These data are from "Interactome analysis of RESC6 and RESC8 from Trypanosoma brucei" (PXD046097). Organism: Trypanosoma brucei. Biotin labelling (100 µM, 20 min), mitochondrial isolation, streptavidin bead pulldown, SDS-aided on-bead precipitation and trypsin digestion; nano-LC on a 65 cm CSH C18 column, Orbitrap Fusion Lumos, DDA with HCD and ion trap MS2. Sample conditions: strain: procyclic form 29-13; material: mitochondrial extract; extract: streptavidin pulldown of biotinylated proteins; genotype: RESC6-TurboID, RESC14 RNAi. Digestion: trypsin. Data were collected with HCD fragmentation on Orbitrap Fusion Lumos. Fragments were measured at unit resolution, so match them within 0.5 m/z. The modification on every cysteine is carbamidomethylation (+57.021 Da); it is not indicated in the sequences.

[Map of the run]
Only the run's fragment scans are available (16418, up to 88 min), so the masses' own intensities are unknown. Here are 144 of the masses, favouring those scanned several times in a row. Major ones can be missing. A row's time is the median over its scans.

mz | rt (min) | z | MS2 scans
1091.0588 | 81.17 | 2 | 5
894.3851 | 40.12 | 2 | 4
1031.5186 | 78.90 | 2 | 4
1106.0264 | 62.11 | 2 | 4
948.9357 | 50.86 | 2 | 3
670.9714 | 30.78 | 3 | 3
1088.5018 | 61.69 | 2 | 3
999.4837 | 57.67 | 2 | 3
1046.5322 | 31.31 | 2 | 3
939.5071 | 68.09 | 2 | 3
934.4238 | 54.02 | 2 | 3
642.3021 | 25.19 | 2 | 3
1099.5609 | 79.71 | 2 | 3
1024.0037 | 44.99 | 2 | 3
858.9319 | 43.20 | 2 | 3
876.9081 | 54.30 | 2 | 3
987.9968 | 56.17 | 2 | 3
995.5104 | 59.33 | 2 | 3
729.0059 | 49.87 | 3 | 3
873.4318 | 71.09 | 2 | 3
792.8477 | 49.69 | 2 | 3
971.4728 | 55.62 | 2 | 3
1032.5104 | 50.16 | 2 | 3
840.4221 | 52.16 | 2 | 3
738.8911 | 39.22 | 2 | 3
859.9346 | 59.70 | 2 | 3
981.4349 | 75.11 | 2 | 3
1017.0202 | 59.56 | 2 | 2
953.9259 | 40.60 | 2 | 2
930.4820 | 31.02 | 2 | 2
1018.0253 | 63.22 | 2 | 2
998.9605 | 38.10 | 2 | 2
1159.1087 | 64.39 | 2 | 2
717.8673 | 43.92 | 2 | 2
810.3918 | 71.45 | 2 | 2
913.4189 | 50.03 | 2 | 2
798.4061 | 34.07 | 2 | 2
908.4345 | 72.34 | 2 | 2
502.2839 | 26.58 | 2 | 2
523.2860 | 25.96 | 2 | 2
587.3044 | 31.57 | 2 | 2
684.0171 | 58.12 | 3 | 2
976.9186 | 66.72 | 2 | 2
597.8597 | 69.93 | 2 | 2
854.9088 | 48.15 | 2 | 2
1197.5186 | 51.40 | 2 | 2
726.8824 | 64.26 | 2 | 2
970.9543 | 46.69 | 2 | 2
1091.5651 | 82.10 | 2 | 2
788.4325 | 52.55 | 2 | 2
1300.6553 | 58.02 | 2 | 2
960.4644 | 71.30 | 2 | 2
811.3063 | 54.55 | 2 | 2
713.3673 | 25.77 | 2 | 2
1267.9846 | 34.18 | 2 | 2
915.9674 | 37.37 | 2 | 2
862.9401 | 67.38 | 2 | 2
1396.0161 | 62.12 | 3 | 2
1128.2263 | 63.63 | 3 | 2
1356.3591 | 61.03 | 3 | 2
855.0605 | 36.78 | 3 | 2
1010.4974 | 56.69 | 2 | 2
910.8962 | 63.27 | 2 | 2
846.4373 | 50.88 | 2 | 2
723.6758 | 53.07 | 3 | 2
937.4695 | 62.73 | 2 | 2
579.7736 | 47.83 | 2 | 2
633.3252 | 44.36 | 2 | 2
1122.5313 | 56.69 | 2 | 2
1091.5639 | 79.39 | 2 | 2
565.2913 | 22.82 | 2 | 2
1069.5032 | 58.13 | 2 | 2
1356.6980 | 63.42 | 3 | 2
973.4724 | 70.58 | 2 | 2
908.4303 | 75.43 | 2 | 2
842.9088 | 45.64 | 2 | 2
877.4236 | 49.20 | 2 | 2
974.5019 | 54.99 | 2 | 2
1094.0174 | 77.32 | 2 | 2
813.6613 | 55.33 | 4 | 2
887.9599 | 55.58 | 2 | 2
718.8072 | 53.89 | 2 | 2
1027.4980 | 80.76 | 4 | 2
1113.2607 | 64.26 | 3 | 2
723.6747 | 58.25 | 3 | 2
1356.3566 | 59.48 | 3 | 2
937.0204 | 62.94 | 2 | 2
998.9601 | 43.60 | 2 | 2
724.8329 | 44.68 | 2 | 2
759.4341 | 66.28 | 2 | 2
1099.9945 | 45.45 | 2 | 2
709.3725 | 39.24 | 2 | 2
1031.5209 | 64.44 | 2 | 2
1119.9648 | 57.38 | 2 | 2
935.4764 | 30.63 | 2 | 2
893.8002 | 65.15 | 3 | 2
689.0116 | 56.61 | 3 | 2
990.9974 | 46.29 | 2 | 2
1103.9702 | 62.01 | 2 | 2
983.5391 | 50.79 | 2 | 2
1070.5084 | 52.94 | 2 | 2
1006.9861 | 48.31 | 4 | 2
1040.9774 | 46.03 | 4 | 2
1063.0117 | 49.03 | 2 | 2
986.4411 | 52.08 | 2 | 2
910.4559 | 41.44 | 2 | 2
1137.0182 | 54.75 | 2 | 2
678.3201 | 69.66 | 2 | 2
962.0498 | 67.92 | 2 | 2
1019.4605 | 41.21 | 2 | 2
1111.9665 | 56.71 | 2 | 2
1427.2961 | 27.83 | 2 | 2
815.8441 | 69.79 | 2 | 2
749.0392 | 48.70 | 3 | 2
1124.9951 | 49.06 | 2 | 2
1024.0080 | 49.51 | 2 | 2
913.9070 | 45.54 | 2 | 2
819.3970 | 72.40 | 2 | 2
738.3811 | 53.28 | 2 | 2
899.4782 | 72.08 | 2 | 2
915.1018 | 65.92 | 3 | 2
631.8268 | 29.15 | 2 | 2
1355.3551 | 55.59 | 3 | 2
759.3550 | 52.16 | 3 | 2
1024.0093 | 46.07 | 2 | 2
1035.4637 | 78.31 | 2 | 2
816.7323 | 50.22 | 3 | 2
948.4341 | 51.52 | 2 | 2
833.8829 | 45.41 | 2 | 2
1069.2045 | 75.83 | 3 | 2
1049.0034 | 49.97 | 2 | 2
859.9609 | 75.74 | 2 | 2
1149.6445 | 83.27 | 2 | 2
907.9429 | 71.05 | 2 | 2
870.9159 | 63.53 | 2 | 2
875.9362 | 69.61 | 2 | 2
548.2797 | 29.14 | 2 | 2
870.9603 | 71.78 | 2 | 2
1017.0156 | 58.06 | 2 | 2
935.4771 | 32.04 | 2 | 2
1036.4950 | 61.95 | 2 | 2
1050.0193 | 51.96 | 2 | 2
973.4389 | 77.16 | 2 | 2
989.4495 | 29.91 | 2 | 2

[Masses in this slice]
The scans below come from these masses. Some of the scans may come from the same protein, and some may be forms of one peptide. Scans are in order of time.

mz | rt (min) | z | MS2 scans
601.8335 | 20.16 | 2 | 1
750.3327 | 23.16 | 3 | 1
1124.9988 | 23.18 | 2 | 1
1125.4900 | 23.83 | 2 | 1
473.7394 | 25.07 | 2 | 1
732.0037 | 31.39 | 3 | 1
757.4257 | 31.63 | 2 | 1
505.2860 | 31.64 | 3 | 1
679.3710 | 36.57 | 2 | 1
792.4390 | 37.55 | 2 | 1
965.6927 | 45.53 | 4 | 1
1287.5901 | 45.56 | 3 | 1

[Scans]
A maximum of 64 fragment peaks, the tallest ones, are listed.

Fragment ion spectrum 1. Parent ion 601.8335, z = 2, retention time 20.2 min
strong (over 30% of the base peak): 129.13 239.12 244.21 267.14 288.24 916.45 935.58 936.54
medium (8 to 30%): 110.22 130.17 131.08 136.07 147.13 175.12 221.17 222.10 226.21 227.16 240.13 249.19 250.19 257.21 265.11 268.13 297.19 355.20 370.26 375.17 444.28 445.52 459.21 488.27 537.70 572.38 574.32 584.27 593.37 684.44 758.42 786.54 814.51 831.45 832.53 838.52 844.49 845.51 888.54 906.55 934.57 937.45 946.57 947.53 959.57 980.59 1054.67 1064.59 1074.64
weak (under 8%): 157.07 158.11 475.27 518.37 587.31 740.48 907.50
Fragment assignments: y1 +K (147.13), y2 +P (244.21), y4 +SQ (459.21), y5 +I (572.38), y7 +DV (786.54), y8 +C (946.57), y9 +K (1074.64), b2 +KK (257.21), b7 (831.45), b8 +Q (959.57), y1-H2O (129.13), y2-H2O (226.21), y3-NH3 (355.20), b2-H2O (239.12), b7-NH3 (814.51), y8+i (947.53)
Candidate sequences:
* KKCDVISQPK (confidence 0.99)

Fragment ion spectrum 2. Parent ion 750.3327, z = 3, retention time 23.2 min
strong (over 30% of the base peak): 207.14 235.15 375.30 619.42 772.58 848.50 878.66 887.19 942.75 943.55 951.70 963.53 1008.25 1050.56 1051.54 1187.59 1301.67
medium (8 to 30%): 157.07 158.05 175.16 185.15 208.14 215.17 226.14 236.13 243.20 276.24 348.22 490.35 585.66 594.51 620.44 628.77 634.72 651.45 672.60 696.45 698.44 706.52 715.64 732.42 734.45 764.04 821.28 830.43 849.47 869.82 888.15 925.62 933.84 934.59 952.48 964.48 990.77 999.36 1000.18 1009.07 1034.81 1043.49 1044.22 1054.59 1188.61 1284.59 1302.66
Fragment assignments: y1 +R (175.16), y2 +T (276.24), y3 +V (375.30), y4 +D (490.35), y5 +E (619.42), y6 +D (734.45), y7 +N (848.50), y8 +D (963.53), y9 +S (1050.56), y10 +H (1187.59), y10²⁺ (594.51), y11 +N (1301.67), y11²⁺ (651.45), y12²⁺ +K (715.64), y13²⁺ +N (772.58), y15²⁺ +ND (887.19), y16²⁺ +E (951.70), y17²⁺ +I (1008.25), y17³⁺ (672.60), y18²⁺ +A (1043.49), b2 +YA (235.15), b3 +I (348.22), y11-NH3 (1284.59), a2 (207.14), b6 or y12-H2O²⁺ (706.52), y5+i (620.44), y7+i (849.47), y8+i (964.48), y9+i (1051.54), y10+i (1188.61), y11+i (1302.66)
Candidate sequences:
* YAIENDNKNHSDNDEDVTR (confidence 0.99)

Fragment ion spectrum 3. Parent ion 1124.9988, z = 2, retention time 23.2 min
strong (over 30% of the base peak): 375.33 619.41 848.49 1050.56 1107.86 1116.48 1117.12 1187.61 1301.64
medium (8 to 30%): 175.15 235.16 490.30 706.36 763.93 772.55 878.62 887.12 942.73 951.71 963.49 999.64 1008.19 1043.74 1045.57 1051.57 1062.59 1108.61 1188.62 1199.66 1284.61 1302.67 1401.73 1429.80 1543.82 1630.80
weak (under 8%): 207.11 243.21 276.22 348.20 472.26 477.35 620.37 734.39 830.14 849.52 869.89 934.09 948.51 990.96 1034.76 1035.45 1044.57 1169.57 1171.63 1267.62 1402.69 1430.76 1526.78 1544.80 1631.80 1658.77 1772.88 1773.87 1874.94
Same neutral mass as scan 2, at another charge and at about the same time. The peaks in common include that scan's y9, y10, y11, y13²⁺, y15²⁺, y16²⁺, y17²⁺ and y18²⁺.
Fragment assignments: y1 +R (175.15), y2 +T (276.22), y3 +V (375.33), y4 +D (490.30), y5 +E (619.41), y6 +D (734.39), y7 +N (848.49), y8 +D (963.49), y9 +S (1050.56), y10 +H (1187.61), y11 +N (1301.64), y12 +K (1429.80), y13 +N (1543.82), y13²⁺ (772.55), y14 +D (1658.77), y14²⁺ (830.14), y15 +N (1772.88), y15²⁺ (887.12), y16²⁺ +E (951.71), y17²⁺ +I (1008.19), y18²⁺ +A (1043.74), b2 +YA (235.16), b3 +I (348.20), b4 +E (477.35), b6 +ND (706.36), b8 +NK (948.51), b9 +N (1062.59), b10 +H (1199.66), b12 +SD (1401.73), b14 +ND (1630.80), b16 +ED (1874.94), y4-H2O (472.26), y10-H2O (1169.57), y11-NH3 (1284.61), y13-NH3 (1526.78), y16-H2O²⁺ (942.73), b9-NH3 (1045.57), a2 (207.11), a10 (1171.63), parent-H2O²⁺ (1116.48), y5+i (620.37), y7+i (849.52), y9+i (1051.57), y10+i (1188.62), y11+i (1302.67), b12+i (1402.69), y12+i (1430.76), y13+i (1544.80), b14+i (1631.80), y15+i (1773.87)
Candidate sequences:
* YAIENDNKNHSDNDEDVTR (confidence 0.99)

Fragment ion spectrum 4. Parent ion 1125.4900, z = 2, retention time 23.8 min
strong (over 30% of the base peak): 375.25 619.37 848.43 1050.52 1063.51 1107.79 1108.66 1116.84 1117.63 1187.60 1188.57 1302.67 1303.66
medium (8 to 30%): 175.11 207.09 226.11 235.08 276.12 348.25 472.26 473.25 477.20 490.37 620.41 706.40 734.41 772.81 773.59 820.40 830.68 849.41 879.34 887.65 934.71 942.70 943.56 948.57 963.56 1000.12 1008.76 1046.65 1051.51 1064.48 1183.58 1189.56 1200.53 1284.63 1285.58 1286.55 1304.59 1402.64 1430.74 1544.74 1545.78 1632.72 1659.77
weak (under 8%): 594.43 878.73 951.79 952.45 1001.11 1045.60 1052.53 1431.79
Against scan 3, this peptide measures about 0.98 Da heavier. Shared peaks include that scan's y5, y6, y7, y8, y9, y10, y13²⁺ and y16²⁺.
Fragment assignments: y1 +R (175.11), y2 +T (276.12), y3 +V (375.25), y4 +D (490.37), y5 +E (619.37), y6 +D (734.41), y7 +N (848.43), y8 +D (963.56), y9 +S (1050.52), y10 +H (1187.60), y10²⁺ (594.43), y11 +N[Deamidated] (1302.67), y12 +K (1430.74), y13 +N (1544.74), y13²⁺ (772.81), y14 +D (1659.77), y14²⁺ (830.68), y15²⁺ +N (887.65), y16²⁺ +E (951.79), y17²⁺ +I (1008.76), b2 +YA (235.08), b3 +I (348.25), b4 +E (477.20), b6 +ND (706.40), b7 +N (820.40), b8 +K (948.57), b9 +N[Deamidated] (1063.51), b10 +H (1200.53), b12 +SD (1402.64), y4-H2O (472.26), y11-H2O (1284.63), y11-NH3 (1285.58), b9-H2O (1045.60), b10-NH3 (1183.58), a2 (207.09), parent-H2O²⁺ (1116.84), y5+i (620.41), y7+i (849.41), y9+i (1051.51), b9+i (1064.48), y10+i (1188.57), y11-NH3+i (1286.55), y11+i (1303.66), y12+i (1431.79), y13+i (1545.78)
Candidate sequences:
* YAIENDNKN[Deamidated]HSDNDEDVTR (confidence 0.99)

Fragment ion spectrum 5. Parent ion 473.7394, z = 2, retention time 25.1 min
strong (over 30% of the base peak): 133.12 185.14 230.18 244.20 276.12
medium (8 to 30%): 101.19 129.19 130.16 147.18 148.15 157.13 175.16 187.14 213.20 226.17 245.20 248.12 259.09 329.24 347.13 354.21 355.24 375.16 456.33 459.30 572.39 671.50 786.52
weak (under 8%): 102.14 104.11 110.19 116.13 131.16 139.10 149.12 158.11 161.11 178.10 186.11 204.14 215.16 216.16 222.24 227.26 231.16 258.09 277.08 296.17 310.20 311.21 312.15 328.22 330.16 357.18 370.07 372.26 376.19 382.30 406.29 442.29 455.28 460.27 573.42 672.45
Against scan 1, the neutral mass is about 256.19 Da lighter. The peaks in common include scan 1's y1, y2, y4, y5 and y7.
Fragment assignments: y1 +K (147.18), y2 +P (244.20), y3 +Q (372.26), y4 +S (459.30), y4²⁺ (230.18), y5 +I (572.39), y6 +V (671.50), y7 +D (786.52), b2 +CD (276.12), b3 +V (375.16), y1-H2O (129.19), y2-H2O (226.17), y3-H2O (354.21), y3-NH3 (355.24), y4-NH3 (442.29), b2-H2O (258.09), b2-NH3 (259.09), b3-H2O (357.18), a1 (133.12), a2 (248.12), a3 (347.13), b3+i (376.19), y5+i (573.42), y6+i (672.45)
Candidate sequences:
* CDVISQPK (confidence 0.99)

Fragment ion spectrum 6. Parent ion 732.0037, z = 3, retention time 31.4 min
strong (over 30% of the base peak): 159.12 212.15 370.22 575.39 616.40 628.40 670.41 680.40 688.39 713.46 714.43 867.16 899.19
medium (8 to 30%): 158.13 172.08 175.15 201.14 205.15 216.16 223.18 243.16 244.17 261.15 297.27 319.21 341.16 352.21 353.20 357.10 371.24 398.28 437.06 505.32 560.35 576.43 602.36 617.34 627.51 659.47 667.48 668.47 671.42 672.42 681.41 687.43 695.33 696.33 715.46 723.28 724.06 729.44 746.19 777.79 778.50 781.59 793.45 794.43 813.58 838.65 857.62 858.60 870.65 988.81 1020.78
Fragment assignments: y1 +R (175.15), y5 (680.40), y6 +I (793.45), y14²⁺ (813.58), y15²⁺ +N (870.65), y16²⁺ +G (899.19), y18²⁺ +GW (1020.78), b3 +GPG (212.15), b4 +W (398.28), y1-NH3 (158.13), b13-H2O²⁺ (628.40), a4 (370.22), y19³⁺ or a8 (713.46), W immonium (159.12), y5+i (681.41), y6+i (794.43)
Candidate sequences:
* GPGWGNATSSENDKITEM[Oxidation]QR (confidence 0.99)

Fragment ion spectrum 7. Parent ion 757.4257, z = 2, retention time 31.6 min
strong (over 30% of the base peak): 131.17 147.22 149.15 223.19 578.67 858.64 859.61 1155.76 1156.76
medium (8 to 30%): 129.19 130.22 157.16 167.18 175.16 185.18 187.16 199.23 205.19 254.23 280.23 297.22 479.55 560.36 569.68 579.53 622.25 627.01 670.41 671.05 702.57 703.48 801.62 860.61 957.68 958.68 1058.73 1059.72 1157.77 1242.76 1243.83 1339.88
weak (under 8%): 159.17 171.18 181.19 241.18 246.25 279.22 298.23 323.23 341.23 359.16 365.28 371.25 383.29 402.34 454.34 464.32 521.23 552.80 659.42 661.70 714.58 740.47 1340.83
Fragment assignments: y3 +VKR (402.34), y6 +NSV (702.57), y7 +V (801.62), y8 +G (858.64), y9 +V (957.68), y9²⁺ (479.55), y10 +T (1058.73), y11 +P (1155.76), y11²⁺ (578.67), y12 +S (1242.76), y12²⁺ (622.25), y13 +P (1339.88), b4 (359.16), b3-H2O (254.23), b4-H2O (341.23), a2 (147.22), b2-H2O or y1-H2O (157.16), b2 or y1 (175.16), y13²⁺ or b14²⁺ (670.41), y6+i (703.48), y8+i (859.61), y9+i (958.68), y10+i (1059.72), y11+i (1156.76), y12+i (1243.83), y13+i (1340.83)
Candidate sequences:
* SSPSPTVGVNSVVKR (confidence 0.99)

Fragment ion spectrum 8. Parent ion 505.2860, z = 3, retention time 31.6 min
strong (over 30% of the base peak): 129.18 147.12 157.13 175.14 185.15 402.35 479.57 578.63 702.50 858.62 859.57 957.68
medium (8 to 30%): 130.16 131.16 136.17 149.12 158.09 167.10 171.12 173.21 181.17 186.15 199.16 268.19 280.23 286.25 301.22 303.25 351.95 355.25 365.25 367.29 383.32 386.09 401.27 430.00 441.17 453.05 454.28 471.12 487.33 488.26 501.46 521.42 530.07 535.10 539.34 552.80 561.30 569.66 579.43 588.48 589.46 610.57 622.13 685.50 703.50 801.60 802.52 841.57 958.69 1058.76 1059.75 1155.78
The same neutral mass as scan 7, in a different charge state and at about the same time. Recurring here: scan 7's y7, y8, y9, y9²⁺, y10, y11, y11²⁺ and y12²⁺.
Fragment assignments: y2 +KR (303.25), y3 +V (402.35), y4 +V (501.46), y5 +S (588.48), y6 +N (702.50), y6²⁺ (351.95), y7 +V (801.60), y7²⁺ (401.27), y7³⁺ (268.19), y8 +G (858.62), y8²⁺ (430.00), y9 +V (957.68), y9²⁺ (479.57), y10 +T (1058.76), y10²⁺ (530.07), y11 +P (1155.78), y11²⁺ (578.63), y12²⁺ +S (622.13), y2-NH3 (286.25), y6-NH3 (685.50), y8-NH3 (841.57), b6-H2O (539.34), a2 (147.12), b2-H2O or y1-H2O (157.13), b2 or y1 (175.14), y5+i (589.46), y6+i (703.50), y7+i (802.52), y8+i (859.57), y9+i (958.69), y10+i (1059.75)
Candidate sequences:
* SSPSPTVGVNSVVKR (confidence 0.99)

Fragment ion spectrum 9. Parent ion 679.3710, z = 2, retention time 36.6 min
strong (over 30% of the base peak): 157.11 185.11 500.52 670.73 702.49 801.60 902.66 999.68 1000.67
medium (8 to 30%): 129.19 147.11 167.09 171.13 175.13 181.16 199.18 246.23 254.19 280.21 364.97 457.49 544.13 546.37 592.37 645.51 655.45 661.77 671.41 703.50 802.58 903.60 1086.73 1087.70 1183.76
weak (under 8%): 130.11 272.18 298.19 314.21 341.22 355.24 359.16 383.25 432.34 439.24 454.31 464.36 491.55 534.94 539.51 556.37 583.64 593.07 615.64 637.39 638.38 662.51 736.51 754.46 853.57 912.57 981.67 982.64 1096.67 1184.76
Compared with scan 8, this peptide measures about 156.11 Da lighter. Moved by the same mass: scan 8's y3 to 246.23 (y2 here), y5 to 432.34 (y4 here), y6 to 546.37 (y5 here), y7 to 645.51 (y6 here), y8 to 702.49 (y7 here).
Fragment assignments: y2 +VK (246.23), y4 +SV (432.34), y5 +N (546.37), y6 +V (645.51), y7 +G (702.49), y8 +V (801.60), y9 +T (902.66), y10 +P (999.68), y10²⁺ (500.52), y11 +S (1086.73), y11²⁺ (544.13), y12 +P (1183.76), y12²⁺ (592.37), b2 +SS (175.13), b3 +P (272.18), b4 +S (359.16), y1-H2O (129.19), y10-H2O (981.67), y11-H2O²⁺ (534.94), b2-H2O (157.11), b3-H2O (254.19), b4-H2O (341.22), b5-NH3 (439.24), b7-H2O (638.38), a2 or y1 (147.11), parent-H2O²⁺ (670.73), y7+i (703.50), y8+i (802.58), y9+i (903.60), y10+i (1000.67), y11+i (1087.70), y12+i (1184.76)
Candidate sequences:
* SSPSPTVGVNSVVK (confidence 0.99)

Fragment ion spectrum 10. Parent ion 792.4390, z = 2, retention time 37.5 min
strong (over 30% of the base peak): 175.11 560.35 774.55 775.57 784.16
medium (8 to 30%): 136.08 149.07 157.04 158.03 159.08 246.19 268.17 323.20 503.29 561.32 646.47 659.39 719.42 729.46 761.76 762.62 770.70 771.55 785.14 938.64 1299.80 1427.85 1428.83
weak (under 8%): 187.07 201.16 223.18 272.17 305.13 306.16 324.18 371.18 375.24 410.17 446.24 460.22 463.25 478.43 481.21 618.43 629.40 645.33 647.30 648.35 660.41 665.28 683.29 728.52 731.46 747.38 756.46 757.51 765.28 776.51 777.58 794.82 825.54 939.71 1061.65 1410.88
Fragment assignments: y1 +R (175.11), y7 (825.54), y8 +L (938.64), y11 +TFI (1299.80), y12 +K (1427.85), b5 (646.47), b9 (1061.65), y1-H2O (157.04), y2-NH3 (272.17), y12-NH3 (1410.88), b2-NH3 (268.17), b5-NH3 (629.40), a5 (618.43), y8+i (939.71), y12+i (1428.83)
Candidate sequences:
* RKTFILTSNFSNR (confidence 0.99)

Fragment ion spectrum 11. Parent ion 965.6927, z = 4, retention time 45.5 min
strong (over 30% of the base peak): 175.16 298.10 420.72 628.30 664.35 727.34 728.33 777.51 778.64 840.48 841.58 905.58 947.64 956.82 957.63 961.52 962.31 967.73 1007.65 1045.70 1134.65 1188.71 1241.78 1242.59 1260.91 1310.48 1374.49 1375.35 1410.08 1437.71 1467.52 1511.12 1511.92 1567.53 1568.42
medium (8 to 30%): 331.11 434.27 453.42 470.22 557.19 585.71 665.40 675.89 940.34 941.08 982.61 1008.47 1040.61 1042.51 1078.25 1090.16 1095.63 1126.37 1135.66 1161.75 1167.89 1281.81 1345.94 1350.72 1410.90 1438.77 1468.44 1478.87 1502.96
Fragment assignments: y1 +R (175.16), y3 +MQ (434.27), y5 +TE (664.35), y6 +I (777.51), y7 +K (905.58), y7²⁺ (453.42), y9 +ND (1134.65), y11 +SE (1350.72), y11²⁺ (675.89), y12 +S (1437.71), y21²⁺ (1167.89), y23²⁺ +AD (1260.91), y24²⁺ +V (1310.48), y25²⁺ +A (1345.94), y26²⁺ +G (1374.49), y27²⁺ +A (1410.08), y27³⁺ (940.34), y28²⁺ +D (1467.52), y29²⁺ +S (1511.12), y29³⁺ (1007.65), y30²⁺ +L (1567.53), y31³⁺ +V (1078.25), b2 +HC (298.10), b4 +GD (470.22), b5 +S (557.19), b6 +A (628.30), b7 +V (727.34), b8 +L (840.48), b8²⁺ (420.72), b10 +SD (1042.51), b12²⁺ +AG (585.71), b20²⁺ (947.64), b21²⁺ +W (1040.61), b23²⁺ +GN (1126.37), b24²⁺ +A (1161.75), y36³⁺ or b13 (1241.78), parent-H2O⁴⁺ (961.52), y5+i (665.40), b7+i (728.33), y6+i (778.64), y9+i (1135.66), y12+i (1438.77)
Candidate sequences:
* HCGDSAVLSDAGAVADRGPGWGNATSSENDKITEMQR (confidence 0.99)

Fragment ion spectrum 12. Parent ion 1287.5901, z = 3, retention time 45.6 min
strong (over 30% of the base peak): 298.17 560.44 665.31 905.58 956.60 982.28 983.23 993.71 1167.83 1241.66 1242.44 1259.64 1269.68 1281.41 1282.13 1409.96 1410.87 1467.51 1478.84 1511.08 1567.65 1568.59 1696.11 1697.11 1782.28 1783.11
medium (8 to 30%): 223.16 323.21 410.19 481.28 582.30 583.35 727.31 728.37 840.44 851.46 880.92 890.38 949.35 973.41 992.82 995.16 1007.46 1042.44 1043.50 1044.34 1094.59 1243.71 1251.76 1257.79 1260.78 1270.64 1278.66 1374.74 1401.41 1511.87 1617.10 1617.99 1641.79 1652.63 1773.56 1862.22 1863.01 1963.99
Fragment assignments: y7 (905.58), y26²⁺ (1374.74), y27²⁺ +A (1409.96), y28²⁺ +D (1467.51), y29²⁺ +S (1511.08), y30²⁺ +L (1567.65), y32²⁺ +AV (1652.63), y33²⁺ +S (1696.11), y35²⁺ +GD (1782.28), y36²⁺ +C (1862.22), b2 +HC (298.17), b7 (727.31), b8 +L (840.44), b10 +SD (1042.44), b13 +AGA (1241.66), b30²⁺ (1478.84), y27-H2O²⁺ (1401.41), y35-H2O²⁺ (1773.56)
Candidate sequences:
* HCGDSAVLSDAGAVADRGPGWGN[Deamidated]ATSSENDKITEMQR (confidence 0.30)
* HCGDSAVLSDAGAVADRGPGWGNATSSEN[Deamidated]DKITEMQR (confidence 0.15)
* HCGDSAVLSDAGAVADRGPGWGNATSSENDKITEMQ[Deamidated]R (confidence 0.05)
* HCGDSAVLSDAGAVADRGPGWGNATSSENDKITEMQR at M+1 (confidence 0.05)

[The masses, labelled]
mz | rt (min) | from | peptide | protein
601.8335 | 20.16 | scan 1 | KKCDVISQPK | Uncharacterized protein (Q389K6)
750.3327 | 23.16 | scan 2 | YAIENDNKNHSDNDEDVTR | Uncharacterized protein (Q389K6)
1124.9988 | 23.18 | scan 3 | YAIENDNKNHSDNDEDVTR | Uncharacterized protein (Q389K6)
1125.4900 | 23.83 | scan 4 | YAIENDNKN[Deamidated]HSDNDEDVTR | Uncharacterized protein (Q389K6)
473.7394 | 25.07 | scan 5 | CDVISQPK | Uncharacterized protein (Q389K6)
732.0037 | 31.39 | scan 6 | GPGWGNATSSENDKITEM[Oxidation]QR | Uncharacterized protein (Q389K6)
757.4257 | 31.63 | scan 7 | SSPSPTVGVNSVVKR | Uncharacterized protein (Q389K6)
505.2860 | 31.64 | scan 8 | SSPSPTVGVNSVVKR | Uncharacterized protein (Q389K6)
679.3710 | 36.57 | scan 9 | SSPSPTVGVNSVVK | Uncharacterized protein (Q389K6)
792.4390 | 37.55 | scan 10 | RKTFILTSNFSNR | Uncharacterized protein (Q389K6)
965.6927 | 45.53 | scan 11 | HCGDSAVLSDAGAVADRGPGWGNATSSENDKITEMQR | Uncharacterized protein (Q389K6)
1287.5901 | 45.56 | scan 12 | HCGDSAVLSDAGAVADRGPGWGN[Deamidated]ATSSENDKITEMQR (only a guess) | Uncharacterized protein (Q389K6), if the peptide is right

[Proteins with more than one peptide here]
- Scans 1, 2, 3, 4, 5, 6, 7, 8, 9, 10 and 11: 8 peptides of Uncharacterized protein (Tb10.26.0630, Q389K6). These scans cover residues 130-171, 197-211 and 223-259 of its 1386 residues. Scan 12 may belong here too.